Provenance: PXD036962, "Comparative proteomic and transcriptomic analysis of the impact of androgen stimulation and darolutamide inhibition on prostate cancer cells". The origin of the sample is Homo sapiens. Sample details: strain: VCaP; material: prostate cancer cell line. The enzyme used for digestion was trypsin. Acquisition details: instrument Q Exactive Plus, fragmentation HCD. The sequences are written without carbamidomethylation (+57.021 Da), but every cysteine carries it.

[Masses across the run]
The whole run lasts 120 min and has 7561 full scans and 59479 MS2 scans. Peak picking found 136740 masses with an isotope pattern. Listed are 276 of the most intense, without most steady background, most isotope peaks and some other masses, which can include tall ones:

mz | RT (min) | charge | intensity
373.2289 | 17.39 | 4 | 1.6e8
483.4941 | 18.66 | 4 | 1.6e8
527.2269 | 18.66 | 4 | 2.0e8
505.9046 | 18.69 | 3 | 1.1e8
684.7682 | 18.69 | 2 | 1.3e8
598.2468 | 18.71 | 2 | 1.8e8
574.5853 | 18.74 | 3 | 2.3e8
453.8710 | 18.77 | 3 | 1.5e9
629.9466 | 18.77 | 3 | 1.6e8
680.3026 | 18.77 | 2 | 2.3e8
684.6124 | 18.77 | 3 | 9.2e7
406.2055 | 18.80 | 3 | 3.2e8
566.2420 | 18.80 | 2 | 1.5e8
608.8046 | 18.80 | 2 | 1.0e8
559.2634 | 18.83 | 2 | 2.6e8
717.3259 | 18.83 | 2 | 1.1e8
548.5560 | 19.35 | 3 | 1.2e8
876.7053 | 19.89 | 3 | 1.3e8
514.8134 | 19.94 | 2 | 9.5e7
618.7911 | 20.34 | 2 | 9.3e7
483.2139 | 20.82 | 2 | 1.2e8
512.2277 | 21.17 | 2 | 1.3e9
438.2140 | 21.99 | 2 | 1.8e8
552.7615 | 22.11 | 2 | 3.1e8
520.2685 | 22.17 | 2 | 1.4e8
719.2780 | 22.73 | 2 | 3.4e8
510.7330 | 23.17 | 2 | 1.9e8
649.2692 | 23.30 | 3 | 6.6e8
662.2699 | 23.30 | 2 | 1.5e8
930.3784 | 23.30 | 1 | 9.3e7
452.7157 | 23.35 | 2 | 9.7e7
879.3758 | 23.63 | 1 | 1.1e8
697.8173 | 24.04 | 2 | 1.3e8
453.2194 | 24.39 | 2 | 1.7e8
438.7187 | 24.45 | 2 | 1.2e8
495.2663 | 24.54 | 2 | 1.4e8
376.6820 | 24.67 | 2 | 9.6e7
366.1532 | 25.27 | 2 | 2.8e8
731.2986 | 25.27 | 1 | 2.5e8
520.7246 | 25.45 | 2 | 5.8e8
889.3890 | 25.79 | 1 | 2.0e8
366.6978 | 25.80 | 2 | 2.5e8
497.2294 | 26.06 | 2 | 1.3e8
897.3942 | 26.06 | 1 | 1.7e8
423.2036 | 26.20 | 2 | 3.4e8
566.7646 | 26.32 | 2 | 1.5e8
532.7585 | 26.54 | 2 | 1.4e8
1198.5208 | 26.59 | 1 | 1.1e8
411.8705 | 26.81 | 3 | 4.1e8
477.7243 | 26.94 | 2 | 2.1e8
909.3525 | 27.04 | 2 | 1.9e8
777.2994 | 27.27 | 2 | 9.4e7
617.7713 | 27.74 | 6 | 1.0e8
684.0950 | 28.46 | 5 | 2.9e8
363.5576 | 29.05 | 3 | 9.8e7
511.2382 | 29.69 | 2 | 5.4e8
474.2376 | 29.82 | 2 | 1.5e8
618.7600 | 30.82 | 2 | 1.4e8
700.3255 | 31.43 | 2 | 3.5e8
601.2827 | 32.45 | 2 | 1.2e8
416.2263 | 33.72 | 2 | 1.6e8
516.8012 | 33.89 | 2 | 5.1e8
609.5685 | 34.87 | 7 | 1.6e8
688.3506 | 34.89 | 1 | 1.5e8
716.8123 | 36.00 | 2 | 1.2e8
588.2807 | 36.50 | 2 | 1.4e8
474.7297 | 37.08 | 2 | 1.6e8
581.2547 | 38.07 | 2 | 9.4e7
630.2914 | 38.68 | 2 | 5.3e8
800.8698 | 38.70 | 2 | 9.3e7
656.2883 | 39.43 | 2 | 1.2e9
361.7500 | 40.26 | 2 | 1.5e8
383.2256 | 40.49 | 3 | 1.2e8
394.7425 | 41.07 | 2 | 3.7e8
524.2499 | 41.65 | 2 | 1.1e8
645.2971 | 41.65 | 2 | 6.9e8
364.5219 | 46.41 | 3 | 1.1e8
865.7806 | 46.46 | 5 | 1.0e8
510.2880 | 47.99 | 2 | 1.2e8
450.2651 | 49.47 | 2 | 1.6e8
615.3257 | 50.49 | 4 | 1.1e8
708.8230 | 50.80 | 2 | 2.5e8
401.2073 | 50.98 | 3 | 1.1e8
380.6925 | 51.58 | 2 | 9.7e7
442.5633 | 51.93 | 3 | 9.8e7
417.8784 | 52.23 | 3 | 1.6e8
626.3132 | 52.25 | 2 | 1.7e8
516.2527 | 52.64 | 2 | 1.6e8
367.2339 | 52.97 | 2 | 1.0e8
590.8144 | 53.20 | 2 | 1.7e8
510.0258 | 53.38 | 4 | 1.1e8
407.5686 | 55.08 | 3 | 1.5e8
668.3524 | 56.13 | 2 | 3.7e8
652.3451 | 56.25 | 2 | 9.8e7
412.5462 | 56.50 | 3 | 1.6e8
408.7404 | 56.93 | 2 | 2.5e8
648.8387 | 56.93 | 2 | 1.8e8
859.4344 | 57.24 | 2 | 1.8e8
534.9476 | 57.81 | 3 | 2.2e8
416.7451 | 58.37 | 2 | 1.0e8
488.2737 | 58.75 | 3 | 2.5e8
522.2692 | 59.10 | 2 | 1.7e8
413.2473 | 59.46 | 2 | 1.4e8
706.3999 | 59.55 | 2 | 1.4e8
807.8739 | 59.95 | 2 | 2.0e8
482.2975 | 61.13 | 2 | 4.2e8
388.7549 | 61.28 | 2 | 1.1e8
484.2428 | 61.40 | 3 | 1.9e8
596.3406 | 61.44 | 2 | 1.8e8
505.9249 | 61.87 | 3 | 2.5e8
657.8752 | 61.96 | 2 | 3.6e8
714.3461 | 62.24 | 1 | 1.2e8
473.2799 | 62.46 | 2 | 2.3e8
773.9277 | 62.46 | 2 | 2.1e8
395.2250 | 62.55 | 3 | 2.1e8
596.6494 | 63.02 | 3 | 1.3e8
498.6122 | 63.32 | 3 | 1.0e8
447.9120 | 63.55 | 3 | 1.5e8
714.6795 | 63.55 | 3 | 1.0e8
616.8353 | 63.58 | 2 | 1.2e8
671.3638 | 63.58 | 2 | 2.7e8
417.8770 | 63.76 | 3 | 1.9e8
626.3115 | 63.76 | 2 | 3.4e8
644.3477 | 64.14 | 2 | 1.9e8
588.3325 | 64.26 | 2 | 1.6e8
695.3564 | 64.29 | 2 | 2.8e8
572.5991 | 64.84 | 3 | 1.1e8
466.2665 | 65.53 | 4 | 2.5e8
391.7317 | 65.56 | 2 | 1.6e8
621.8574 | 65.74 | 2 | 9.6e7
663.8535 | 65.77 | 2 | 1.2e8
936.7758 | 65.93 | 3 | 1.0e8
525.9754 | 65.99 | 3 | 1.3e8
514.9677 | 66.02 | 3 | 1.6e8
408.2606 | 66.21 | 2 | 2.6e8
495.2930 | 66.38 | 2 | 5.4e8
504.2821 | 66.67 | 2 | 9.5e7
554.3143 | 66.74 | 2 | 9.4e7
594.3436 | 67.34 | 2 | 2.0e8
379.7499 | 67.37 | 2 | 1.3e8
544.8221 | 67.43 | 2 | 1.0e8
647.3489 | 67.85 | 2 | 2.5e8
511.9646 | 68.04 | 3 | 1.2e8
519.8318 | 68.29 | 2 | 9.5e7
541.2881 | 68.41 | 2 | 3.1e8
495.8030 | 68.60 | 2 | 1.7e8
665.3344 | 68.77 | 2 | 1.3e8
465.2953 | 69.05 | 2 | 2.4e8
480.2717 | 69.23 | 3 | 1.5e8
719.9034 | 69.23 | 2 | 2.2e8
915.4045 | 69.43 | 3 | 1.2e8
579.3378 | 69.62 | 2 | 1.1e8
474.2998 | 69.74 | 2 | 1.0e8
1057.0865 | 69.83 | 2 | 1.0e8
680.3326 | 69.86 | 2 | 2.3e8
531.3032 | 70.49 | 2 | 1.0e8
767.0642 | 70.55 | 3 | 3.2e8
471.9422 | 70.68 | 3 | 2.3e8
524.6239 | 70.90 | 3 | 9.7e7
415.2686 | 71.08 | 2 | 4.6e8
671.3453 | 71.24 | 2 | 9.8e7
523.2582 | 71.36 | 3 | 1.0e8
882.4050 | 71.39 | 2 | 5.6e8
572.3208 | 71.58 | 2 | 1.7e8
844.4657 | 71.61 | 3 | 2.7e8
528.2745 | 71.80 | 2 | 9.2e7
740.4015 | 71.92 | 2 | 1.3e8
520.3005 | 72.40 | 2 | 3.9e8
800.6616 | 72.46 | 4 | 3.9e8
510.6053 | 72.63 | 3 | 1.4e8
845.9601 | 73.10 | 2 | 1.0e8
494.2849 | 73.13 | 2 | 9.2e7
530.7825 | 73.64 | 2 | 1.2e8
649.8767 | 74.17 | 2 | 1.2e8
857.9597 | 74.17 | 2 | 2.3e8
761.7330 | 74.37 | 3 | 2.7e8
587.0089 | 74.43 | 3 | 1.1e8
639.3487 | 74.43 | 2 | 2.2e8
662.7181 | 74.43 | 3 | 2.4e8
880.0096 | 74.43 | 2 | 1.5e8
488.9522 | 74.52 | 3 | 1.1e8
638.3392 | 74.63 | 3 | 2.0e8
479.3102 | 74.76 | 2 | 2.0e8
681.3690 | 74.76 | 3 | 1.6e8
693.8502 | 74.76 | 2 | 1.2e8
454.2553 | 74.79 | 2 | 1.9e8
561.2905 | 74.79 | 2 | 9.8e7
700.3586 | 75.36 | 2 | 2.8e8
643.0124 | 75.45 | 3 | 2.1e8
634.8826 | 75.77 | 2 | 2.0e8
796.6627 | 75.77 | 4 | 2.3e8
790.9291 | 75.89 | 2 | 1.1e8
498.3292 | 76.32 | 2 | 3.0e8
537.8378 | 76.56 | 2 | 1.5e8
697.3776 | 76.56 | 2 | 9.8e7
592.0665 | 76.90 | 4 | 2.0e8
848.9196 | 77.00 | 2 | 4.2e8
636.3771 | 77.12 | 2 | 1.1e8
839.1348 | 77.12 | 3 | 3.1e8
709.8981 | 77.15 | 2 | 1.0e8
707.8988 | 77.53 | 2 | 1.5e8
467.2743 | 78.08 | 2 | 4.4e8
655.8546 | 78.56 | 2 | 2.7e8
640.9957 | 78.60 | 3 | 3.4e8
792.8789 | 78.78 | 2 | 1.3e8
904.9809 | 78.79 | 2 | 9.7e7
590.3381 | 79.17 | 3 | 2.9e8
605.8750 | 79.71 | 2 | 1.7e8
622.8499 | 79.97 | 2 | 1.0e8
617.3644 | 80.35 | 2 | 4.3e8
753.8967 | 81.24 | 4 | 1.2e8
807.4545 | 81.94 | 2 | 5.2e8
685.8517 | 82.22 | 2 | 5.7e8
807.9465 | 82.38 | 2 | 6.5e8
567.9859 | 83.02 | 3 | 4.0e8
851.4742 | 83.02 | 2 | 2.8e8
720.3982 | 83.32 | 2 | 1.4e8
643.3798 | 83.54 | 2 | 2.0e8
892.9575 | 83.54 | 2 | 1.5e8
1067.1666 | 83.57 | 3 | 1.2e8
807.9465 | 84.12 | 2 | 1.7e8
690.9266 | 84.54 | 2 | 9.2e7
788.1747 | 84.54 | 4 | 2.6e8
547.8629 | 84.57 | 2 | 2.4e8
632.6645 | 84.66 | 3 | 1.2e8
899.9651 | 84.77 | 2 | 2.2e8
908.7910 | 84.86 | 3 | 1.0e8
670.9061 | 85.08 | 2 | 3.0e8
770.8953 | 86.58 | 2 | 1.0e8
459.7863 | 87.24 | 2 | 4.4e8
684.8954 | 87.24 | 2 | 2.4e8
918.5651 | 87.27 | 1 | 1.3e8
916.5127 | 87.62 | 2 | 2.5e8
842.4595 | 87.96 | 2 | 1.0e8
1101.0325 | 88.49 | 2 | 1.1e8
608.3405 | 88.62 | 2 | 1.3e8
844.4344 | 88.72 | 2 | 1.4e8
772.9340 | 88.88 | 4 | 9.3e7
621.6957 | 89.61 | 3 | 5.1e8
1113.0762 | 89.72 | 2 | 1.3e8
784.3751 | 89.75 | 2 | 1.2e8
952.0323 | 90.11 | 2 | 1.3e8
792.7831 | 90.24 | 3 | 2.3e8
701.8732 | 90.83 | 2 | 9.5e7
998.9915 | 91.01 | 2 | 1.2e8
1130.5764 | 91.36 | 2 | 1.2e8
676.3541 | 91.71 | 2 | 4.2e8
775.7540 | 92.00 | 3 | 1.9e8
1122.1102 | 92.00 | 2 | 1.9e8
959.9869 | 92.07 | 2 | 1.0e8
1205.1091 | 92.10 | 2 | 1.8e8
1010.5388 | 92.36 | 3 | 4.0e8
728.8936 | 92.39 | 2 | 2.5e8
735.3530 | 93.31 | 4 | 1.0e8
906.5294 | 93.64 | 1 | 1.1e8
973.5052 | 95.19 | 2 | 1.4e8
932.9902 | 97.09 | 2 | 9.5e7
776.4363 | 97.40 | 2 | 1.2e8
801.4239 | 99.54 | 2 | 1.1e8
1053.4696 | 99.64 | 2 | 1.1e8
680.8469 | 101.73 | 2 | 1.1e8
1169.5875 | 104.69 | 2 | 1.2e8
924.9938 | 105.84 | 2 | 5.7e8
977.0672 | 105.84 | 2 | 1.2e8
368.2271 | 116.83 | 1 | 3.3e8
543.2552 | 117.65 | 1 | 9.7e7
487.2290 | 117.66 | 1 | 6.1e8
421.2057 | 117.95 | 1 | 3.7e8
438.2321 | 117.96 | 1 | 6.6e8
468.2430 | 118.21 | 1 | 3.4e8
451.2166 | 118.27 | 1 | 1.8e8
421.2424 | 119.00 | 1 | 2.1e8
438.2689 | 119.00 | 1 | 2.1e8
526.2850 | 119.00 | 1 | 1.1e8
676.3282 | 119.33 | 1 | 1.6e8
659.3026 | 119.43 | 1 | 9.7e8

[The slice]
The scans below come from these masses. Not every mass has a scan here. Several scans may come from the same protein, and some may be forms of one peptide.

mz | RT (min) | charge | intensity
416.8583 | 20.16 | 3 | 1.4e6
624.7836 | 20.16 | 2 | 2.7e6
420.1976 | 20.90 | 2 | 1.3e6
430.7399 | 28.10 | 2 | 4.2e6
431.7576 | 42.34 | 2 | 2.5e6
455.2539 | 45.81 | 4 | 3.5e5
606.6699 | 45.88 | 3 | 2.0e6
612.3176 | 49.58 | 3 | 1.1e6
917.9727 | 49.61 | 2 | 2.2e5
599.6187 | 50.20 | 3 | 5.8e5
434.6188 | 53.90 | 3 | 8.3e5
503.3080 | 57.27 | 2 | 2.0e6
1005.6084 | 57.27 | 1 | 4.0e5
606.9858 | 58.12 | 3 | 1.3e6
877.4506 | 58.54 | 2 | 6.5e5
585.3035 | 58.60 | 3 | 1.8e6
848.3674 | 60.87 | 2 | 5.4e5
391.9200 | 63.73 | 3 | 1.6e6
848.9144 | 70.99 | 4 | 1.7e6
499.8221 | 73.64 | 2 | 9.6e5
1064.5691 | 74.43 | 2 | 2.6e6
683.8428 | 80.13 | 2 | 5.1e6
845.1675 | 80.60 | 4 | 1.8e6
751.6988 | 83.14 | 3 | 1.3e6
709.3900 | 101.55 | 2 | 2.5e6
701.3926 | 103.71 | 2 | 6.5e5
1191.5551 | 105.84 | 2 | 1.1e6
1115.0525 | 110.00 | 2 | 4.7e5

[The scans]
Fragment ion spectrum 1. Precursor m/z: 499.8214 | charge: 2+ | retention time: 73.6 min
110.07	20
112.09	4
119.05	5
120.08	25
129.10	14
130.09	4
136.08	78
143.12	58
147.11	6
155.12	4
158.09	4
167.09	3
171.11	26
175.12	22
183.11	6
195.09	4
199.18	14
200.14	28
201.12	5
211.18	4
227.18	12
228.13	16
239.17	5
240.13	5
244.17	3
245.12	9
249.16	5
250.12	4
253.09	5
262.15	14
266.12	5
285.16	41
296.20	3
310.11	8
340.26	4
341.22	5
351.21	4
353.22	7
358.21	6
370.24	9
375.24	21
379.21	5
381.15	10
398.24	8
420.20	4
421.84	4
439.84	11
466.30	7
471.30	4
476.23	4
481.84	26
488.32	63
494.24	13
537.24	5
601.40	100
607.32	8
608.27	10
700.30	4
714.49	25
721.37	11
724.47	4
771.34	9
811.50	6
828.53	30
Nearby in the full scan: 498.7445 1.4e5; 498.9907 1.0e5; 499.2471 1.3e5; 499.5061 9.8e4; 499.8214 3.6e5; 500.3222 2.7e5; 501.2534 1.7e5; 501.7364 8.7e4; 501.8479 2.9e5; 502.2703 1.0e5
What each peak is: 601.40 -> y5; 488.32 -> y4; 143.12 -> a2; 285.16 -> b3; 828.53 -> y7; 200.14 -> LN-CO internal; 171.11 -> b2; 714.49 -> y6; 175.12 -> y1; 375.24 -> y3; 228.13 -> LN internal; 262.15 -> y2; 199.18 -> II-CO internal; 227.18 -> II internal; 370.24 -> a4; 245.12 -> y2-NH3; 398.24 -> b4; 811.50 -> y7-NH3; 183.11 -> IS-H2O internal; 358.21 -> y3-NH3; 341.22 -> LNI internal; 201.12 -> IS internal; 112.09 -> R-NH3 immonium; 158.09 -> y1-NH3; 340.26 -> IIL internal; 471.30 -> y4-NH3
Leading candidate: GLNIILISR (0.99)
Source protein: Inactive hydroxysteroid dehydrogenase-like protein 1 (HSDL1, Q3SXM5)

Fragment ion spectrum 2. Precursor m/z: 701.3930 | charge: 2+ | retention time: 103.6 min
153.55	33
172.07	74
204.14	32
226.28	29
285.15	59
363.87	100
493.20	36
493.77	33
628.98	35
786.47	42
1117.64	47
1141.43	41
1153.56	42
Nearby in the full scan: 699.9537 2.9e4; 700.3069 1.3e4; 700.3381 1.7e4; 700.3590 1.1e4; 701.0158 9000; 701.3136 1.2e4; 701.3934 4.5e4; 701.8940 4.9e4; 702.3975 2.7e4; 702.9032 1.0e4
What each peak is: 172.07 -> b2; 285.15 -> b3; 1117.64 -> y10; 786.47 -> y7; 204.14 -> y2
Leading candidate: NGLTMVVQELLGK (0.90)
Source protein: Serine/threonine-protein phosphatase 6 regulatory ankyrin repeat subunit A (ANKRD28, O15084)

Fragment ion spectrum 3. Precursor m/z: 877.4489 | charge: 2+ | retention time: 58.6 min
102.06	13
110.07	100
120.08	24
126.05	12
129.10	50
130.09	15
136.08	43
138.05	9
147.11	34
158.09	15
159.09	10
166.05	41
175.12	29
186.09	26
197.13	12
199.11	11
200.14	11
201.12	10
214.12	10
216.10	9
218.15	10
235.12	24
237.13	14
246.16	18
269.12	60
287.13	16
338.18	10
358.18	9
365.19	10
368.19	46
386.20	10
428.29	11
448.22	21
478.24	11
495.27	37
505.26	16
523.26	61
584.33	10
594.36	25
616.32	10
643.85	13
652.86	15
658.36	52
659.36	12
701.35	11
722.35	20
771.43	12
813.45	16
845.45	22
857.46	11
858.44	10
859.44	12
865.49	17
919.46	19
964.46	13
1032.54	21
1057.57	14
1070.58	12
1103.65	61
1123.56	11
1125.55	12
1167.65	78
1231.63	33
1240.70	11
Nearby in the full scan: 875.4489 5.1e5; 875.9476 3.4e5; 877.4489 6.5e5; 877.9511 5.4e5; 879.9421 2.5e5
What each peak is: 110.07 -> H immonium; 1167.65 -> y11-CH4SO; 523.26 -> b5; 269.12 -> b3-H2O; 658.36 -> y6-CH4SO; 129.10 -> y1-H2O; 368.19 -> b4-H2O; 495.27 -> a5; 147.11 -> y1; 1231.63 -> y11; 186.09 -> b2; 448.22 -> y4-CH4SO; 1032.54 -> b10; 722.35 -> y6; 919.46 -> b9; 505.26 -> b5-H2O; 287.13 -> b3; 158.09 -> a2; 130.09 -> y1-NH3; 102.06 -> E immonium; 200.14 -> y2-H2O; 218.15 -> y2; 338.18 -> TVH internal; 386.20 -> b4; 201.12 -> y2-NH3; 616.32 -> y11++; 365.19 -> y3; 358.18 -> PLM(+15.99) internal
Leading candidate: NATVHPGLELPLM(+15.99)M(+15.99)AK (0.99)
Source protein: Phosphoribosyl pyrophosphate synthase-associated protein 1 (PRPSAP1, Q14558)

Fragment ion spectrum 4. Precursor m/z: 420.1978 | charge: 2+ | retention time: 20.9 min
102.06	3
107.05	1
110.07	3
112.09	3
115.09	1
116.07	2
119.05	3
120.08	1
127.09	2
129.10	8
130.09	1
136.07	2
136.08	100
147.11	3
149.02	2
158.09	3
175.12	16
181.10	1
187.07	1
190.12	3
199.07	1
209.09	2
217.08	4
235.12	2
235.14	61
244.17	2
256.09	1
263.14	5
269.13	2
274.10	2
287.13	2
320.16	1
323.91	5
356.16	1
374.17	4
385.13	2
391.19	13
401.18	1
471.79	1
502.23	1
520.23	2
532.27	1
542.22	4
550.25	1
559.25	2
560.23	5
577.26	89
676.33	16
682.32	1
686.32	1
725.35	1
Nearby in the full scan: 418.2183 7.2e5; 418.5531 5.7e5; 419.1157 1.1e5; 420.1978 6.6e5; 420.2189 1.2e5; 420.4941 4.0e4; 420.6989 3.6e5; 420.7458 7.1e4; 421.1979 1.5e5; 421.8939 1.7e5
What each peak is: 136.08 -> Y immonium; 577.26 -> y5; 235.14 -> a2; 676.33 -> y6; 175.12 -> y1; 391.19 -> y3; 263.14 -> b2; 560.23 -> y5-NH3; 217.08 -> ES internal; 374.17 -> y3-NH3; 158.09 -> y1-NH3; 102.06 -> E immonium; 112.09 -> R-NH3 immonium; 520.23 -> y4; 287.13 -> y2-NH3; 559.25 -> y5-H2O; 274.10 -> GES internal; 187.07 -> GE internal; 256.09 -> GES-H2O internal; 199.07 -> ES-H2O internal; 320.16 -> b3; 502.23 -> y4-H2O
Leading candidate: YVGESER (0.99)
Source protein: ATPase family gene 2 protein homolog A (AFG2A, Q8NB90) (or a close relative)

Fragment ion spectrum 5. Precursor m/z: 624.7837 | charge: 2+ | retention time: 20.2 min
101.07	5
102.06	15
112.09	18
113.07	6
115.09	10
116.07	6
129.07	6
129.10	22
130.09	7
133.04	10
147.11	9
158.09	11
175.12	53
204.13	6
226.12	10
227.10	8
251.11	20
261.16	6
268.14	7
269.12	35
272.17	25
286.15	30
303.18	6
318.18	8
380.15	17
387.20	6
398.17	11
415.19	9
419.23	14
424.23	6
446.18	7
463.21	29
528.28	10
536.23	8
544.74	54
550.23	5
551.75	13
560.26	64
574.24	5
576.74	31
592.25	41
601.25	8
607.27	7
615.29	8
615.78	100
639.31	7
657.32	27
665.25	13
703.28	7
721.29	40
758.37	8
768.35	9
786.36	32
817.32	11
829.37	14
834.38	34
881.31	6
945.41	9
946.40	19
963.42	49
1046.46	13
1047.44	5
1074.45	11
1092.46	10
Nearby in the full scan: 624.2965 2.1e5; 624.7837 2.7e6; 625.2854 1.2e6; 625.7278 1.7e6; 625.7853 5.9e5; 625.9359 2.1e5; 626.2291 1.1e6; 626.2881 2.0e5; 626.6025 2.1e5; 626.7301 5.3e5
What each peak is: 615.78 -> precursor-H2O++; 560.26 -> y8++; 175.12 -> y1; 963.42 -> y7; 592.25 -> y4; 721.29 -> y5; 269.12 -> b2-NH3; 834.38 -> y6; 786.36 -> b6; 286.15 -> b2; 463.21 -> y3; 657.32 -> b5; 946.40 -> b7; 112.09 -> R-NH3 immonium; 102.06 -> a1; 551.75 -> y8-NH3++; 1046.46 -> a8; 398.17 -> b3-NH3; 158.09 -> y1-NH3; 1074.45 -> b8; 133.04 -> C(cam) immonium; 528.28 -> b4; 415.19 -> b3; 945.41 -> y7-H2O; 768.35 -> b6-H2O; 758.37 -> a6; 703.28 -> y5-H2O; 446.18 -> y3-NH3; 268.14 -> b2-H2O; 639.31 -> b5-H2O; 387.20 -> a3; 303.18 -> y2; 101.07 -> Q immonium; 574.24 -> y4-H2O
Leading candidate: ERELEECQR (0.99)
Source protein: E3 ubiquitin-protein ligase CHIP (STUB1, Q9UNE7)

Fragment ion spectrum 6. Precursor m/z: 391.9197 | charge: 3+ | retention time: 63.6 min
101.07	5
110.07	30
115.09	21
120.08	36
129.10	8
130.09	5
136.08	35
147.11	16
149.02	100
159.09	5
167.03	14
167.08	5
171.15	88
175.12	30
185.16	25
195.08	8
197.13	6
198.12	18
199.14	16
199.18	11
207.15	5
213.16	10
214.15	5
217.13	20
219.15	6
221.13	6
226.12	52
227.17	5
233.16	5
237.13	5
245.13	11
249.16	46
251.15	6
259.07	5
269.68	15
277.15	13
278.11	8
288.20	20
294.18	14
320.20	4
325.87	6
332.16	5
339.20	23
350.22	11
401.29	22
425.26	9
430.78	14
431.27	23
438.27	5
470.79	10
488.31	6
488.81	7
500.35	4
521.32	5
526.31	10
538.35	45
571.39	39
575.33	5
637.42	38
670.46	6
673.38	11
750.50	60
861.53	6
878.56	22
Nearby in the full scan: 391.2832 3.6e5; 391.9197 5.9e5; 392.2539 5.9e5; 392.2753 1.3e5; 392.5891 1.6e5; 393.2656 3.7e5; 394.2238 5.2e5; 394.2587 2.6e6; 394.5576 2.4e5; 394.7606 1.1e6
What each peak is: 171.15 -> a2; 750.50 -> y6; 538.35 -> y4; 637.42 -> y5; 175.12 -> y1; 110.07 -> H immonium; 431.27 -> y7-NH3++; 339.20 -> PQL internal; 401.29 -> y3; 878.56 -> y7; 288.20 -> y2; 199.14 -> b2; 269.68 -> y4++; 350.22 -> LVH internal; 488.81 -> y8++ isotope; 488.31 -> y8++; 861.53 -> y7-NH3; 325.87 -> y8+++; 101.07 -> Q immonium; 438.27 -> VPQL internal; 575.33 -> PQLVH internal; 521.32 -> y4-NH3
Leading candidate: VVPQLVHILR (0.99)
Source protein: AP-1 complex subunit gamma-like 2 (AP1G2, O75843)

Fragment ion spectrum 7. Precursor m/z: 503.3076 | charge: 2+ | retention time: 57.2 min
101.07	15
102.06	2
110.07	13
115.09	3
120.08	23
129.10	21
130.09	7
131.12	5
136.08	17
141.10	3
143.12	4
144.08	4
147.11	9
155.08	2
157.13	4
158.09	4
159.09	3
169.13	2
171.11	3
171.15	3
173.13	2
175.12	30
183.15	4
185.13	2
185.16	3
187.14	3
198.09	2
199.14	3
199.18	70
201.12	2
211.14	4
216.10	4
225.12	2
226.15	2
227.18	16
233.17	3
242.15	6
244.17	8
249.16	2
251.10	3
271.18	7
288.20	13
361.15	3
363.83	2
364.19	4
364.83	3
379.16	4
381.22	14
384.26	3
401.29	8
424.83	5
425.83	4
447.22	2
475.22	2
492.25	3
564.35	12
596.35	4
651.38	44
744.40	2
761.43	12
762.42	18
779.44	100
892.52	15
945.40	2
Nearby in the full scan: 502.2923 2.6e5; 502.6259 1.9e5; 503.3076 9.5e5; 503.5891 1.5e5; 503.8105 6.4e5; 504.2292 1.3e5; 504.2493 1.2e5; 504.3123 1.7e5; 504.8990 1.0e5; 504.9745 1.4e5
What each peak is: 779.44 -> y6; 199.18 -> a2; 651.38 -> y5; 175.12 -> y1; 762.42 -> y6-NH3; 136.08 -> Y immonium; 227.18 -> b2; 101.07 -> Q immonium; 892.52 -> y7; 381.22 -> y6-H2O++; 288.20 -> y2; 761.43 -> y6-H2O; 564.35 -> y4; 401.29 -> y3; 271.18 -> y2-NH3; 242.15 -> IQ internal; 379.16 -> QSY internal; 158.09 -> y1-NH3; 216.10 -> QS internal; 364.19 -> SYI internal; 492.25 -> IQSY internal; 384.26 -> y3-NH3; 251.10 -> SY internal; 361.15 -> QSY-H2O internal; 198.09 -> QS-H2O internal
Leading candidate: IIQSYILR (0.99)
Source protein: Coiled-coil domain-containing protein 186 (CCDC186, Q7Z3E2)

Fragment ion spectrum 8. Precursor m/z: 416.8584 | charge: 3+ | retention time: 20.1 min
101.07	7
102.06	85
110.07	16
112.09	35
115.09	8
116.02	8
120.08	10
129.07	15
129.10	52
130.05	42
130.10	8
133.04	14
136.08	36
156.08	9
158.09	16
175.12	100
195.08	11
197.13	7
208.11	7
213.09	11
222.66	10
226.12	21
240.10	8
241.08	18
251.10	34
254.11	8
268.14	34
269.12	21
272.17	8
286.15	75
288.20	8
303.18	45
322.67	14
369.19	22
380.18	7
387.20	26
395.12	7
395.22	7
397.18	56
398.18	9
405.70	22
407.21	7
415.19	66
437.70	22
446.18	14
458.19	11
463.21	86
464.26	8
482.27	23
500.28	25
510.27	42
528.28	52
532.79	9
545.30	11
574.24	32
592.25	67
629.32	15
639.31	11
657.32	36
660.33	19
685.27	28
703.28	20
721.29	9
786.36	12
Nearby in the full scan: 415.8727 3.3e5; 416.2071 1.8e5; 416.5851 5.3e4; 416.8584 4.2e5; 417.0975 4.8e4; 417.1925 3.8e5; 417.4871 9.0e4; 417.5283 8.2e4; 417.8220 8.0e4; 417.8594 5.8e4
The same neutral mass as scan 5, at another charge and at about the same time. Shared peaks include that scan's b4, b5, b6, y1, y2, y3, y4 and y5.
What each peak is: 175.12 -> y1; 463.21 -> y3; 102.06 -> a1; 286.15 -> b2; 592.25 -> y4; 415.19 -> b3; 397.18 -> b3-H2O; 528.28 -> b4; 303.18 -> y2; 510.27 -> b4-H2O; 657.32 -> b5; 112.09 -> R-NH3 immonium; 268.14 -> b2-H2O; 574.24 -> y4-H2O; 387.20 -> a3; 500.28 -> a4; 269.12 -> b2-NH3; 703.28 -> y5-H2O; 158.09 -> y1-NH3; 629.32 -> a5; 133.04 -> C(cam) immonium; 446.18 -> y3-NH3; 786.36 -> b6; 639.31 -> b5-H2O; 721.29 -> y5; 101.07 -> Q immonium
Leading candidate: ERELEECQR (0.99)
Source protein: E3 ubiquitin-protein ligase CHIP (STUB1, Q9UNE7)

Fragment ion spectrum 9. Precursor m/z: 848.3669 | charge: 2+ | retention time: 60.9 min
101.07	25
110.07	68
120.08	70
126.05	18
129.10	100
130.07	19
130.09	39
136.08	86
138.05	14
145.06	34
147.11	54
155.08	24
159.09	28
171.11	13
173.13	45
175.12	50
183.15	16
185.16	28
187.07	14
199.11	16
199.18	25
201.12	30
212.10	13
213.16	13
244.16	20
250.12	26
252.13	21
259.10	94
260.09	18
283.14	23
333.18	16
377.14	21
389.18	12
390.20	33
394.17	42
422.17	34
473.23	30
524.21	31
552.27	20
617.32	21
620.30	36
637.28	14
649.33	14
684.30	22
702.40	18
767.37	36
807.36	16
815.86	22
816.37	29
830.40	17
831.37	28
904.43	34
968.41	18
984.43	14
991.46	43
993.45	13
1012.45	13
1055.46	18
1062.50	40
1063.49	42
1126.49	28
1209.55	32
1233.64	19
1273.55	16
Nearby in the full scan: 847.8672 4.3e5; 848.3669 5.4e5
What each peak is: 129.10 -> y1-H2O; 259.10 -> b3; 136.08 -> Y immonium; 120.08 -> F immonium; 110.07 -> H immonium; 147.11 -> y1; 991.46 -> y9-CH4SO; 394.17 -> a4; 1063.49 -> y10-CH4SO isotope; 1062.50 -> y10-CH4SO; 130.09 -> y1-NH3; 620.30 -> y6-CH4SO; 767.37 -> y7-CH4SO; 904.43 -> y8-CH4SO; 422.17 -> b4; 145.06 -> b2; 390.20 -> y4; 473.23 -> y5-CH4SO; 831.37 -> y7; 1126.49 -> y10; 684.30 -> y6; 815.86 -> precursor-CH4SO++; 1055.46 -> y9; 968.41 -> y8; 333.18 -> y3; 1273.55 -> y11; 637.28 -> y11++
Leading candidate: SGNYFASHFFM(+15.99)GGEK picked at isotope +1 (0.99)
Source protein: E3 ubiquitin-protein ligase MGRN1 (MGRN1, O60291)

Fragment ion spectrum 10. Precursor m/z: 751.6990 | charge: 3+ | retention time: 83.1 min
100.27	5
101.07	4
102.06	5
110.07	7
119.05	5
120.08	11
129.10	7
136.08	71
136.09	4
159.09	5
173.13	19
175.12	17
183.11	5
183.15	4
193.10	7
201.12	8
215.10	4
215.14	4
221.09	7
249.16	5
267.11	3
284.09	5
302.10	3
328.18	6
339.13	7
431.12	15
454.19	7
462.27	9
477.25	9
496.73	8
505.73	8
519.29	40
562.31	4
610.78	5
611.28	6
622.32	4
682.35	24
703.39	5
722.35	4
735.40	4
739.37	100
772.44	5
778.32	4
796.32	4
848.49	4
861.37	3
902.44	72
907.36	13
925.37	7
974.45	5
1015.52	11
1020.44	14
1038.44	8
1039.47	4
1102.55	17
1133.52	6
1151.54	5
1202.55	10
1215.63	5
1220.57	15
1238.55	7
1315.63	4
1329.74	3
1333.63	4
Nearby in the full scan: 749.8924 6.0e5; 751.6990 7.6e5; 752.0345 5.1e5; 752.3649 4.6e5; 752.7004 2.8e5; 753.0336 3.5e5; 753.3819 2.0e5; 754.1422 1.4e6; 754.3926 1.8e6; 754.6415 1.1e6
What each peak is: 739.37 -> y7; 902.44 -> y8; 136.08 -> Y immonium; 519.29 -> y5; 682.35 -> y6; 173.13 -> LS-CO internal; 1102.55 -> y10; 175.12 -> y1; 431.12 -> b4-H2O; 1220.57 -> b11-H2O; 1020.44 -> b9-H2O; 907.36 -> b8-H2O; 1015.52 -> y9; 462.27 -> y4; 477.25 -> PIHE internal; 201.12 -> LS internal; 1038.44 -> b9; 454.19 -> b8-H2O++; 925.37 -> b8; 110.07 -> H immonium; 221.09 -> YG internal; 1238.55 -> b11; 193.10 -> YG-CO internal; 1133.52 -> b10-H2O; 611.28 -> b11-H2O++ isotope; 610.78 -> b11-H2O++; 102.06 -> a1; 284.09 -> b3-H2O; 1151.54 -> b10; 183.11 -> LS-H2O internal; 1215.63 -> y11; 722.35 -> y7-NH3; 778.32 -> b7-H2O; 796.32 -> b7; 1333.63 -> b12-H2O; 267.11 -> HE internal; 302.10 -> b3; 861.37 -> b8-CH4SO
Leading candidate: EGDM(+15.99)PIHELLSLYGYGSTVR (0.99)
Source protein: Mesoderm induction early response protein 1 (MIER1, Q8N108)

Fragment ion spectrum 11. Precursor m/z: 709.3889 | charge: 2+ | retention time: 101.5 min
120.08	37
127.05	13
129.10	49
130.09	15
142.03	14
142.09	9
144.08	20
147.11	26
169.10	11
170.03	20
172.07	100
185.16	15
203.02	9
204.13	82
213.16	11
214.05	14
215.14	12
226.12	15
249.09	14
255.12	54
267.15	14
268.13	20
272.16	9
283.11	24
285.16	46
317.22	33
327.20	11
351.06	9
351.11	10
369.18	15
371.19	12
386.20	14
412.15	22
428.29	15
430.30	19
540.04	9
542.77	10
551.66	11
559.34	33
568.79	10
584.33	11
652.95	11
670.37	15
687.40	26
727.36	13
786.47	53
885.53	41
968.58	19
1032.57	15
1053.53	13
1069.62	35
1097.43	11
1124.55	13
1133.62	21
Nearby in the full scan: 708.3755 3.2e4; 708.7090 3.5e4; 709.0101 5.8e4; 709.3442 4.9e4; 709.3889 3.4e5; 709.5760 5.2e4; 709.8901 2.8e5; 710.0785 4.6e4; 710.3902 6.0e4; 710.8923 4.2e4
Compared with scan 2, this peptide measures about 15.99 Da heavier. Shared peaks include scan 2's b2, b3, y2 and y7. Moved by the same mass: scan 2's y10 to 1133.62.
What each peak is: 172.07 -> b2; 204.13 -> y2; 786.47 -> y7; 129.10 -> y1-H2O; 285.16 -> b3; 885.53 -> y8; 1069.62 -> y10-CH4SO; 559.34 -> y5; 317.22 -> y3; 687.40 -> y6; 147.11 -> y1; 1133.62 -> y10; 268.13 -> b3-NH3; 144.08 -> a2; 430.30 -> y4; 968.58 -> y9-CH4SO; 130.09 -> y1-NH3; 1032.57 -> y9; 670.37 -> y6-NH3; 369.18 -> b4-NH3; 267.15 -> b3-H2O; 386.20 -> b4; 249.09 -> TM(+15.99) internal; 215.14 -> LT internal; 371.19 -> QEL internal; 327.20 -> VVQ internal; 272.16 -> GLT internal
Leading candidate: NGLTM(+15.99)VVQELLGK (0.99)
Source protein: Serine/threonine-protein phosphatase 6 regulatory ankyrin repeat subunit A (ANKRD28, O15084)

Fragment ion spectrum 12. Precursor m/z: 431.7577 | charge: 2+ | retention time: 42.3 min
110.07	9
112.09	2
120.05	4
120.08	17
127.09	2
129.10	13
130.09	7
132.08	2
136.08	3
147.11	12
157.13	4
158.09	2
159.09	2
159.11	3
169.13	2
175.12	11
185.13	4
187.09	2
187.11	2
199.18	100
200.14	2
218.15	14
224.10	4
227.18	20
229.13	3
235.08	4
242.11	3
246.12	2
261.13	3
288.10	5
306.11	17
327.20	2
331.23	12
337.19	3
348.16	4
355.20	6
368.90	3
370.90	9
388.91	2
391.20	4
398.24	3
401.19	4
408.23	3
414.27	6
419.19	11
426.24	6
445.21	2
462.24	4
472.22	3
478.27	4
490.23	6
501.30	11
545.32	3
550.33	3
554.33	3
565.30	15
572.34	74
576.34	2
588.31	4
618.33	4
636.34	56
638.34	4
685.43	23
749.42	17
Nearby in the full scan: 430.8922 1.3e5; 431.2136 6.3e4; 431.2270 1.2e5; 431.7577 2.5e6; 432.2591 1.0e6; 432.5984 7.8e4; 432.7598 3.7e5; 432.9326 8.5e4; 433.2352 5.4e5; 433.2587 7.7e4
What each peak is: 199.18 -> a2; 572.34 -> y6-CH4SO; 636.34 -> y6; 685.43 -> y7-CH4SO; 227.18 -> b2; 306.11 -> ASM(+15.99) internal; 749.42 -> y7; 565.30 -> y5; 218.15 -> y2; 129.10 -> y1-H2O; 147.11 -> y1; 331.23 -> y3; 419.19 -> LASM(+15.99) internal; 501.30 -> y5-CH4SO; 130.09 -> y1-NH3; 414.27 -> y4-CH4SO; 288.10 -> ASM(+15.99)-H2O internal; 478.27 -> y4; 235.08 -> SM(+15.99) internal; 348.16 -> SM(+15.99)L internal; 618.33 -> y6-H2O; 157.13 -> LA-CO internal; 185.13 -> LA internal; 261.13 -> M(+15.99)L internal; 200.14 -> y2-H2O
Leading candidate: LLASM(+15.99)LAK (0.99)
Source protein: Phosphoribosyl pyrophosphate synthase-associated protein 1 (PRPSAP1, Q14558)

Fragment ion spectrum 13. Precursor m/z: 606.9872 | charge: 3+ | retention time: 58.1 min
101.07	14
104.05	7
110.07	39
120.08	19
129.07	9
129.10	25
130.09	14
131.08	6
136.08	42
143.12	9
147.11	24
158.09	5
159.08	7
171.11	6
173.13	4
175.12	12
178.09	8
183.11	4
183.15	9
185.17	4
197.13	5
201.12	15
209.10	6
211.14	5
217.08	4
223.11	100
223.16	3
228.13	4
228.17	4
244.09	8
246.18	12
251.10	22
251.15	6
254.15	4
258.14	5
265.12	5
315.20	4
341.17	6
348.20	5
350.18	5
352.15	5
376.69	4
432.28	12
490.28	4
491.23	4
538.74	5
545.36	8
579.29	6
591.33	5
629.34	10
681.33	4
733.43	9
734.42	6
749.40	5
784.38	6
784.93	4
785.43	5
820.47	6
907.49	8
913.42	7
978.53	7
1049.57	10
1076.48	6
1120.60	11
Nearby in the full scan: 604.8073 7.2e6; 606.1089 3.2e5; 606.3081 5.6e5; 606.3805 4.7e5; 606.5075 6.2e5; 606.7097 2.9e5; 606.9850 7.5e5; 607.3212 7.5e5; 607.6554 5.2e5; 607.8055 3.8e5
What each peak is: 223.11 -> a2; 136.08 -> Y immonium; 110.07 -> H immonium; 129.10 -> y1-H2O; 147.11 -> y1; 251.10 -> b2; 201.12 -> IS internal; 130.09 -> y1-NH3; 432.28 -> y4; 246.18 -> y2; 1120.60 -> y12; 629.34 -> y13++; 1049.57 -> y11; 183.15 -> PL-CO internal; 733.43 -> y7; 907.49 -> y9; 545.36 -> y5; 104.05 -> M immonium; 978.53 -> y10; 159.08 -> AS internal; 820.47 -> y8; 341.17 -> b6-H2O++; 251.15 -> LH internal; 131.08 -> AS-CO internal; 209.10 -> HA internal; 211.14 -> PL internal; 265.12 -> YT internal; 348.20 -> PLH internal; 785.43 -> y16++ isotope; 352.15 -> b3; 173.13 -> y3++; 183.11 -> IS-H2O internal; 490.28 -> PLHAA internal; 784.93 -> y16++; 376.69 -> b7-H2O++; 228.17 -> y2-H2O; 223.16 -> LH-CO internal
Leading candidate: SYTPLHAAASSGMISVVK (0.99)
Source protein: Serine/threonine-protein phosphatase 6 regulatory ankyrin repeat subunit A (ANKRD28, O15084)

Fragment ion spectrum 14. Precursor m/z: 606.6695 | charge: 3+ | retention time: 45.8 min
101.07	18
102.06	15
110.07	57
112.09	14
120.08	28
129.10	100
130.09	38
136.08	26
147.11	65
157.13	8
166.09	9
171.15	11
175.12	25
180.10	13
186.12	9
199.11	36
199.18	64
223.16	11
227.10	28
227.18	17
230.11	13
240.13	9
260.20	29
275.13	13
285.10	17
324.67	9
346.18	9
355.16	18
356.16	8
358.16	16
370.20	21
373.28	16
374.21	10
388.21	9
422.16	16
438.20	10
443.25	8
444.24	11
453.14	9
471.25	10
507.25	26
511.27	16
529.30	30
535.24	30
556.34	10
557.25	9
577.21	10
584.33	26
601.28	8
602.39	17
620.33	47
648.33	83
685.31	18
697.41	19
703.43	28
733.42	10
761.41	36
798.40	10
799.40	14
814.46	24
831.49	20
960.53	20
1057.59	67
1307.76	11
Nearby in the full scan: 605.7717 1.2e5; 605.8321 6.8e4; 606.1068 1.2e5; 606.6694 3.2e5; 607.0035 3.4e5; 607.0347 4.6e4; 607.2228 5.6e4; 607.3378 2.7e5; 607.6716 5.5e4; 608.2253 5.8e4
What each peak is: 129.10 -> y1-H2O; 648.33 -> b5; 1057.59 -> y9; 147.11 -> y1; 199.18 -> a2; 110.07 -> H immonium; 620.33 -> a5; 130.09 -> y1-NH3; 761.41 -> b6; 199.11 -> PE-CO internal; 535.24 -> LM(+15.99)HH internal; 529.30 -> y9++; 260.20 -> y2; 227.10 -> PE internal; 703.43 -> y6; 584.33 -> b5-CH4SO; 814.46 -> y7-NH3; 960.53 -> y8; 831.49 -> y7; 697.41 -> b6-CH4SO; 355.16 -> PEQ internal; 101.07 -> Q immonium; 685.31 -> PEQTTQ internal; 227.18 -> b2; 285.10 -> M(+15.99)H internal; 602.39 -> y5; 373.28 -> y3; 511.27 -> b4; 422.16 -> M(+15.99)HH internal; 102.06 -> E immonium; 275.13 -> HH internal; 230.11 -> QT internal; 444.24 -> TTQL internal; 374.21 -> b3; 733.42 -> a6; 324.67 -> b5++; 388.21 -> HHI internal
Leading candidate: ILM(+15.99)HHIPEQTTQLLK (0.99)
Source protein: Vacuolar protein sorting-associated protein 11 homolog (VPS11, Q9H270)

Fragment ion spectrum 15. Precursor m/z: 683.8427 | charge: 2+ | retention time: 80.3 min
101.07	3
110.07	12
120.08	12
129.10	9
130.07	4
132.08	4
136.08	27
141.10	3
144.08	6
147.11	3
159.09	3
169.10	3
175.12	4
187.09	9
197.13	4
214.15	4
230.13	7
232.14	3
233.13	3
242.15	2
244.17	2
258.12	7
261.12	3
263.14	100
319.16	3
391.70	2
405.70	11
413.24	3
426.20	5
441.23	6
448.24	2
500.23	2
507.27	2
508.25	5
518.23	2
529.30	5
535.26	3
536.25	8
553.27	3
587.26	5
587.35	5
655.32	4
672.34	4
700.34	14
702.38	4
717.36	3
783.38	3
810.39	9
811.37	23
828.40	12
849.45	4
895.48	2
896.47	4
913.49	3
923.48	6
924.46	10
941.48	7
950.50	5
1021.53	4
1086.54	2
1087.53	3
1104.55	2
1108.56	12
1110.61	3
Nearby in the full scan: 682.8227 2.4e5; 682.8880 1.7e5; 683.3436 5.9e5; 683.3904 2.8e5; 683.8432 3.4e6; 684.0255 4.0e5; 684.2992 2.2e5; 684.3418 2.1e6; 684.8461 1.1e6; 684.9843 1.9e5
What each peak is: 263.14 -> y2; 136.08 -> Y immonium; 811.37 -> b7-NH3; 700.34 -> b6; 110.07 -> H immonium; 120.08 -> F immonium; 828.40 -> b7; 405.70 -> b7-H2O++; 924.46 -> b8-NH3; 810.39 -> b7-H2O; 536.25 -> b5-NH3; 941.48 -> b8; 923.48 -> b8-H2O; 426.20 -> y3; 672.34 -> a6; 214.15 -> a2; 233.13 -> YP-CO internal; 101.07 -> a1; 553.27 -> b5; 535.26 -> b5-H2O; 913.49 -> a8; 261.12 -> YP internal; 1087.53 -> b9-NH3; 242.15 -> b2; 500.23 -> SHFQ internal; 1086.54 -> b9-H2O; 1104.55 -> b9
Leading candidate: QLSSHFQIYPF (0.99)
Source protein: Ethanolaminephosphotransferase 1 (SELENOI, Q9C0D9)

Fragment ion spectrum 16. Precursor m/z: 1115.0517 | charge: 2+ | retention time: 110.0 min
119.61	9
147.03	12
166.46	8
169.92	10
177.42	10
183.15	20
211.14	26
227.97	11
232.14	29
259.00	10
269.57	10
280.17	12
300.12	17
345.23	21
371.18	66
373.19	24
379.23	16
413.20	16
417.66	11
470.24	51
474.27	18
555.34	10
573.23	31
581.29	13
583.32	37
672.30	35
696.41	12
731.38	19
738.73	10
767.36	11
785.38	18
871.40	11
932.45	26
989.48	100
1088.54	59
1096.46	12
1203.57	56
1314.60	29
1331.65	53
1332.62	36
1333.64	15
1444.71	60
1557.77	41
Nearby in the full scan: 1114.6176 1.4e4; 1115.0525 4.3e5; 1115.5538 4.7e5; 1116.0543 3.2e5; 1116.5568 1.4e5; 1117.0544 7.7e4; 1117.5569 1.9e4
What each peak is: 989.48 -> y10; 371.18 -> PLC internal; 1444.71 -> y14; 1088.54 -> y11; 1203.57 -> y12; 1331.65 -> y13; 470.24 -> PLCV internal; 583.32 -> PLCVL internal; 672.30 -> b6; 573.23 -> b5; 1314.60 -> y13-NH3; 232.14 -> y2; 932.45 -> y9; 211.14 -> PL internal; 373.19 -> LCV internal; 345.23 -> y3; 183.15 -> PL-CO internal; 731.38 -> y6; 474.27 -> y4; 785.38 -> b7; 300.12 -> b3; 413.20 -> b4; 696.41 -> PLCVLL internal
Leading candidate: SDPLCVLLQDVGGGSWAELGR (0.99)
Source protein: Copine-1 (CPNE1, Q99829)

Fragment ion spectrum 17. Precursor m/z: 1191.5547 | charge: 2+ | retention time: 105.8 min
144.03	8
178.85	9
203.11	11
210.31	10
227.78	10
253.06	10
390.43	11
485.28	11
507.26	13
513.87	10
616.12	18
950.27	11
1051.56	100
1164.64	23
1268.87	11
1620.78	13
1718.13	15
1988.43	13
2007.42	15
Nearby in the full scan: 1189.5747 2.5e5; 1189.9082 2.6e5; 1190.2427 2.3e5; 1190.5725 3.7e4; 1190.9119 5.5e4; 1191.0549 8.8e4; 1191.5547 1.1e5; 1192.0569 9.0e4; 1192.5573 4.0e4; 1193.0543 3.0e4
What each peak is: 1051.56 -> y9; 1164.64 -> y10
Leading candidate: SCNCYM(+15.99)EALALVGAWYTARK picked at isotope +2 (0.60)
Source protein: Inactive hydroxysteroid dehydrogenase-like protein 1 (HSDL1, Q3SXM5), if the peptide is right

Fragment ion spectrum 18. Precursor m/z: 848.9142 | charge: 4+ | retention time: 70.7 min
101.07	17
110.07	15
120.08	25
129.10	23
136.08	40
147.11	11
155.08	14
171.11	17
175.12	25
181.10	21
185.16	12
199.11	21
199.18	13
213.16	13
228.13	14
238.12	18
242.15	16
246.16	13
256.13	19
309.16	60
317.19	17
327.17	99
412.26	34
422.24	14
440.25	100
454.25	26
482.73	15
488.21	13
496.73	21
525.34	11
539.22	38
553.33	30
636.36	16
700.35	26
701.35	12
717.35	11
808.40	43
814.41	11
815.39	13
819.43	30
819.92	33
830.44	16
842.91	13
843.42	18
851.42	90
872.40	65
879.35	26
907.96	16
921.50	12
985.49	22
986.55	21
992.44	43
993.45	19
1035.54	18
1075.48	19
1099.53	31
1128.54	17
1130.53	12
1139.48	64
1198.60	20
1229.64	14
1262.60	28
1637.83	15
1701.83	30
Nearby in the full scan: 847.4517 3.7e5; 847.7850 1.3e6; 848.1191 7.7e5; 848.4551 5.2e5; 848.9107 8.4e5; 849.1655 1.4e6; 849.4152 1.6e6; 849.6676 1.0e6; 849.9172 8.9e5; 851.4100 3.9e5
What each peak is: 440.25 -> PTQI internal; 327.17 -> PTQ internal; 851.42 -> y16++; 872.40 -> y8; 1139.48 -> b10; 309.16 -> PTQ-H2O internal; 808.40 -> y8-CH4SO; 992.44 -> b9; 136.08 -> Y immonium; 539.22 -> b5; 819.92 -> y16-CH4SO++ isotope; 1099.53 -> y10; 1701.83 -> y16; 553.33 -> PTQII internal; 819.43 -> y16-CH4SO++; 1262.60 -> y11; 700.35 -> y6; 879.35 -> b8; 454.25 -> y4; 175.12 -> y1; 985.49 -> y9; 199.11 -> PT internal; 496.73 -> b9++; 181.10 -> PT-H2O internal; 1198.60 -> y11-CH4SO; 256.13 -> PGT internal; 1075.48 -> b10-CH4SO; 1035.54 -> y10-CH4SO; 238.12 -> PGT-H2O internal; 317.19 -> y3; 171.11 -> IG internal; 101.07 -> Q immonium; 242.15 -> QI internal; 907.96 -> y17++; 110.07 -> H immonium; 155.08 -> PG internal; 228.13 -> NL internal; 842.91 -> y16-NH3++; 488.21 -> b9-NH3++; 246.16 -> y2; 815.39 -> y7
Leading candidate: GQSHEPENLM(+15.99)PTQIIPGTALYNIGDM(+15.99)VHAAR (0.99)
Source protein: Lysine-specific demethylase 3B (KDM3B, Q7LBC6)

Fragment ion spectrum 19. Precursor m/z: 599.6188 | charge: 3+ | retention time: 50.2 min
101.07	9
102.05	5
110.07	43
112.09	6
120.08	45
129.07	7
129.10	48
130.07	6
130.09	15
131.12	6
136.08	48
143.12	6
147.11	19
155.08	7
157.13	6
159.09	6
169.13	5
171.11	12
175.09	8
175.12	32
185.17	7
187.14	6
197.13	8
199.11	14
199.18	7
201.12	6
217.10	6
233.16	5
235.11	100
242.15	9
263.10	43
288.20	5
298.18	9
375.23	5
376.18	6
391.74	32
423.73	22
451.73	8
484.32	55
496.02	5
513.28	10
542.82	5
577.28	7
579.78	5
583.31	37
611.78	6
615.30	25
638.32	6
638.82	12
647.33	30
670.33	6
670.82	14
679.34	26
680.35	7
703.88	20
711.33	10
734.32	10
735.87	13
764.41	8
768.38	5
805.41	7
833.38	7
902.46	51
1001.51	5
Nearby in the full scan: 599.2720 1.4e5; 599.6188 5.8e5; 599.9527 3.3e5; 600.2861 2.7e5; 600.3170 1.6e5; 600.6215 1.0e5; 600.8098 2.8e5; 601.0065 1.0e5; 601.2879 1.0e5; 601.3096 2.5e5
What each peak is: 235.11 -> a2; 120.08 -> F immonium; 263.10 -> b2; 175.12 -> y1; 391.74 -> y7-CH4SO++; 679.34 -> y12-CH4SO++; 423.73 -> y7++; 513.28 -> y5-CH4SO; 711.33 -> y12++; 101.07 -> Q immonium; 577.28 -> y5; 376.18 -> b3; 112.09 -> R-NH3 immonium; 611.78 -> y10++; 579.78 -> y10-CH4SO++
Leading candidate: DFLQAM(+15.99)NDIRPSAM(+15.99)R (0.90)
Source protein: ATPase family gene 2 protein homolog A (AFG2A, Q8NB90)

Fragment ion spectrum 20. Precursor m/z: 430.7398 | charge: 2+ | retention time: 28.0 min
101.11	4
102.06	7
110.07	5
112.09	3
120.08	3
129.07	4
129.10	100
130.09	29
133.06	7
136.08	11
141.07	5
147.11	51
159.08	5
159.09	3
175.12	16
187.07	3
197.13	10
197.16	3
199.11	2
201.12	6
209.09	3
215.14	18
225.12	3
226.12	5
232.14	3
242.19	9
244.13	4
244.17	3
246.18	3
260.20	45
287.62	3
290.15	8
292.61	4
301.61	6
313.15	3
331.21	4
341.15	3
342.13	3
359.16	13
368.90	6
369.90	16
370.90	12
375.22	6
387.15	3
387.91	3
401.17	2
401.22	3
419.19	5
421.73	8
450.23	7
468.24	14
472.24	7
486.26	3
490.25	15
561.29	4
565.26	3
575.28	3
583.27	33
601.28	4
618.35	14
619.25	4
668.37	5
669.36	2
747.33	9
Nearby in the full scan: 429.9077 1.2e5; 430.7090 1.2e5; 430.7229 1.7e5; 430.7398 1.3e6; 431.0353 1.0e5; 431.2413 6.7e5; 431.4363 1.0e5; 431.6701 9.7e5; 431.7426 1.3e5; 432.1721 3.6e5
What each peak is: 129.10 -> y1-H2O; 147.11 -> y1; 260.20 -> y2; 583.27 -> b5-H2O; 130.09 -> y1-NH3; 215.14 -> a2; 490.25 -> y4; 618.35 -> y5; 468.24 -> b4-H2O; 359.16 -> KDD internal; 242.19 -> y2-H2O; 421.73 -> precursor-H2O++; 102.06 -> a1; 472.24 -> y4-H2O; 375.22 -> y3; 601.28 -> b5; 101.11 -> K immonium; 244.13 -> KD internal; 486.26 -> b4; 225.12 -> b2-H2O
Leading candidate: ELKDDLK (0.99)
Source protein: Annexin A3 (ANXA3, P12429)

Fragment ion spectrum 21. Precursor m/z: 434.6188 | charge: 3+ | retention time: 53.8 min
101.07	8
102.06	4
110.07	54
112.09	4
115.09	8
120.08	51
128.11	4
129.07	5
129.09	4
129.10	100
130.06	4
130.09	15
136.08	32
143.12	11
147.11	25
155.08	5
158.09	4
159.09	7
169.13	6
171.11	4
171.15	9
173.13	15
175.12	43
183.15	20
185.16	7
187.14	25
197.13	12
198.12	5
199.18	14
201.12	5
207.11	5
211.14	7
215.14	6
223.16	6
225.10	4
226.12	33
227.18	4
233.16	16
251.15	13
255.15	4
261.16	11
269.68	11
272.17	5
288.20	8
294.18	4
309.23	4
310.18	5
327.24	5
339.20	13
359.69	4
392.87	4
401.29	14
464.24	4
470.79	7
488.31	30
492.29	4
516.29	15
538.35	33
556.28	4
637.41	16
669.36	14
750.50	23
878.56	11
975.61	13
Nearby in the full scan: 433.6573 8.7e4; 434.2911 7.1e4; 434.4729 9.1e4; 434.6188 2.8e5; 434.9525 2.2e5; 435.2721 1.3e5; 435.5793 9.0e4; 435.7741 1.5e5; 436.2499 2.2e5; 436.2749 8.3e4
Against scan 6, this peptide measures about 128.10 Da heavier. Shared peaks include scan 6's y2, y3, y4, y4++, y5, y6, y7 and y8++. Moved by the same mass: scan 6's b2 to 327.24 (b3 here).
What each peak is: 110.07 -> H immonium; 175.12 -> y1; 538.35 -> y4; 488.31 -> y8++; 750.50 -> y6; 637.41 -> y5; 401.29 -> y3; 975.61 -> y8; 339.20 -> PQL internal; 878.56 -> y7; 261.16 -> y4-NH3++; 269.68 -> y4++; 288.20 -> y2; 101.07 -> Q immonium; 211.14 -> b2-NH3; 327.24 -> b3; 158.09 -> y1-NH3; 112.09 -> R-NH3 immonium; 309.23 -> b3-H2O
Leading candidate: KVVPQLVHILR (0.99)
Source protein: AP-1 complex subunit gamma-like 2 (AP1G2, O75843)

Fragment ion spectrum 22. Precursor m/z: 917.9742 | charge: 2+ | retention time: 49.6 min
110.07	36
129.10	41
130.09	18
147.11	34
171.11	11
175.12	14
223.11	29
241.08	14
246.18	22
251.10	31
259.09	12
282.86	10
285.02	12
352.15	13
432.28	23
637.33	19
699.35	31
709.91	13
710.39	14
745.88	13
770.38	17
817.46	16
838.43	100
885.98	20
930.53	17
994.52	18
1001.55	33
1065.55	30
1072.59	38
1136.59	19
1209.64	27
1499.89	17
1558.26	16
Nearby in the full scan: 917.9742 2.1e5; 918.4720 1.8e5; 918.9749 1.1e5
Compared with scan 13, this peptide measures about 15.99 Da heavier. The peaks in common include that scan's b2, b3, y1, y2 and y4. Shifted by that mass, divided by the ion's charge: scan 13's y10 to 994.52, y11 to 1065.55, y12 to 1136.59, y13++ to 637.33.
What each peak is: 129.10 -> y1-H2O; 1072.59 -> y12-CH4SO; 110.07 -> H immonium; 147.11 -> y1; 251.10 -> b2; 699.35 -> b6; 1065.55 -> y11; 223.11 -> a2; 432.28 -> y4; 246.18 -> y2; 1136.59 -> y12; 637.33 -> y13++; 130.09 -> y1-NH3; 994.52 -> y10; 770.38 -> b7; 930.53 -> y10-CH4SO; 352.15 -> b3
Leading candidate: SYTPLHAAASSGM(+15.99)ISVVK (0.99)
Source protein: Serine/threonine-protein phosphatase 6 regulatory ankyrin repeat subunit A (ANKRD28, O15084)

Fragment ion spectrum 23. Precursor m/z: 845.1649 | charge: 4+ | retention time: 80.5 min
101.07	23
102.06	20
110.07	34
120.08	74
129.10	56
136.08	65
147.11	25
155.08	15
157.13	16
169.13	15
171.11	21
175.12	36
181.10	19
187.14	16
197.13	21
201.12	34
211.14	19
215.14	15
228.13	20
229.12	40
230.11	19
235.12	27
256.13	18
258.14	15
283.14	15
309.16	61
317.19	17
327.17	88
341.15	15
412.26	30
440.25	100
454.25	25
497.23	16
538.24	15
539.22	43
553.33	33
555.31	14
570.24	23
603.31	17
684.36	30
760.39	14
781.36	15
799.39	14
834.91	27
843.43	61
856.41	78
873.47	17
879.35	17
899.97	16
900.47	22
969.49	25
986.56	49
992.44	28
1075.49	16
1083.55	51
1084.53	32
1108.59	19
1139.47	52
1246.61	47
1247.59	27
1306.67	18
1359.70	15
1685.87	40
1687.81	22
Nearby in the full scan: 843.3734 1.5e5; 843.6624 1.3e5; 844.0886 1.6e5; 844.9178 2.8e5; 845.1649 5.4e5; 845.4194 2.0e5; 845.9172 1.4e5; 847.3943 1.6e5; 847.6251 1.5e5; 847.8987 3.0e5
What each peak is: 440.25 -> PTQI internal; 327.17 -> PTQ internal; 856.41 -> y8; 136.08 -> Y immonium; 309.16 -> PTQ-H2O internal; 843.43 -> y16++; 1139.47 -> b10; 1083.55 -> y10; 1246.61 -> y11; 539.22 -> b5; 1685.87 -> y16; 175.12 -> y1; 110.07 -> H immonium; 553.33 -> y5; 684.36 -> y6; 992.44 -> b9; 834.91 -> y16-NH3++; 454.25 -> y4; 969.49 -> y9; 570.24 -> b10++; 101.07 -> Q immonium; 900.47 -> y17++ isotope; 171.11 -> IG internal; 102.06 -> E immonium; 228.13 -> NL internal; 230.11 -> TQ internal; 211.14 -> IP internal; 1306.67 -> y24++; 256.13 -> PGT internal; 317.19 -> y3; 603.31 -> PGTALY internal; 879.35 -> b8; 899.97 -> y17++; 155.08 -> PG internal; 781.36 -> b14-NH3++; 1359.70 -> y12; 341.15 -> PEN internal; 799.39 -> y7
Leading candidate: GQSHEPENLM(+15.99)PTQIIPGTALYNIGDMVHAAR picked at isotope +1 (0.98)
Source protein: Lysine-specific demethylase 3B (KDM3B, Q7LBC6)

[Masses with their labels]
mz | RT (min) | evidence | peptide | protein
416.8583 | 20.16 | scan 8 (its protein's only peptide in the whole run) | ERELEECQR | STUB1 (rests on one peptide)
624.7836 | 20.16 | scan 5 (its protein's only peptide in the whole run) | ERELEECQR | STUB1 (rests on one peptide)
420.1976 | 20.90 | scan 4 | YVGESER | AFG2A (or a close relative)
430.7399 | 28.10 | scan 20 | ELKDDLK | ANXA3
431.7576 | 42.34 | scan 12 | LLASM(+15.99)LAK | PRPSAP1
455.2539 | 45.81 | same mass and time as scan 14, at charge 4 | ILM(+15.99)HHIPEQTTQLLK | VPS11
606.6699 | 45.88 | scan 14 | ILM(+15.99)HHIPEQTTQLLK | VPS11
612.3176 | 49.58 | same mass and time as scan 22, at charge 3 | SYTPLHAAASSGM(+15.99)ISVVK | ANKRD28
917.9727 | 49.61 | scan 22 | SYTPLHAAASSGM(+15.99)ISVVK | ANKRD28
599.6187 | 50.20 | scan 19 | DFLQAM(+15.99)NDIRPSAM(+15.99)R | AFG2A
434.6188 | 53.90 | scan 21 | KVVPQLVHILR | AP1G2
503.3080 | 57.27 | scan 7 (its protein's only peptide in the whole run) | IIQSYILR | CCDC186 (rests on one peptide)
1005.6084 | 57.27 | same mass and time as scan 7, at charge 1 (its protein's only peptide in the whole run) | IIQSYILR | CCDC186 (rests on one peptide)
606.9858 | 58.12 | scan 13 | SYTPLHAAASSGMISVVK | ANKRD28
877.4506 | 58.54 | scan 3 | NATVHPGLELPLM(+15.99)M(+15.99)AK | PRPSAP1
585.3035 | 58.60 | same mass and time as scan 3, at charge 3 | NATVHPGLELPLM(+15.99)M(+15.99)AK | PRPSAP1
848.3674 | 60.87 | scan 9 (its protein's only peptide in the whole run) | SGNYFASHFFM(+15.99)GGEK picked at isotope +1 | MGRN1 (rests on one peptide)
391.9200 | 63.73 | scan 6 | VVPQLVHILR | AP1G2
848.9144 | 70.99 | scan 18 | GQSHEPENLM(+15.99)PTQIIPGTALYNIGDM(+15.99)VHAAR | KDM3B
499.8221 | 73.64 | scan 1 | GLNIILISR | HSDL1
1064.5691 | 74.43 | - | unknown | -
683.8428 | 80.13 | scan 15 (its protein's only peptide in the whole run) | QLSSHFQIYPF | SELENOI (rests on one peptide)
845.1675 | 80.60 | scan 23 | GQSHEPENLM(+15.99)PTQIIPGTALYNIGDMVHAAR picked at isotope +1 | KDM3B
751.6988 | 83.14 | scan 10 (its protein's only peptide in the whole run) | EGDM(+15.99)PIHELLSLYGYGSTVR | MIER1 (rests on one peptide)
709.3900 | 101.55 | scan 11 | NGLTM(+15.99)VVQELLGK | ANKRD28
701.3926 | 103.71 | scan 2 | NGLTMVVQELLGK | ANKRD28
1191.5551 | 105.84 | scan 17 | SCNCYM(+15.99)EALALVGAWYTARK picked at isotope +2 (uncertain) | HSDL1, if the peptide is right
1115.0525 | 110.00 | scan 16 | SDPLCVLLQDVGGGSWAELGR | CPNE1

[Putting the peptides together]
- Scans 2, 11, 13 and 22: 2 peptides of Serine/threonine-protein phosphatase 6 regulatory ankyrin repeat subunit A (ANKRD28, O15084). These scans cover residues 206-223 and 936-948 of its 1053 residues.
- Scans 3 and 12: 2 peptides of Phosphoribosyl pyrophosphate synthase-associated protein 1 (PRPSAP1, Q14558). These scans cover residues 117-124 and 221-236 of its 356 residues.
- Scans 4 and 19: 2 peptides of ATPase family gene 2 protein homolog A (AFG2A, Q8NB90). These scans cover residues 601-615 and 701-707 of its 893 residues. 1 of the peptides could also come from a close relative.
- Scans 6 and 21: 2 peptides of AP-1 complex subunit gamma-like 2 (AP1G2, O75843). These scans cover residues 215-225 of its 785 residues.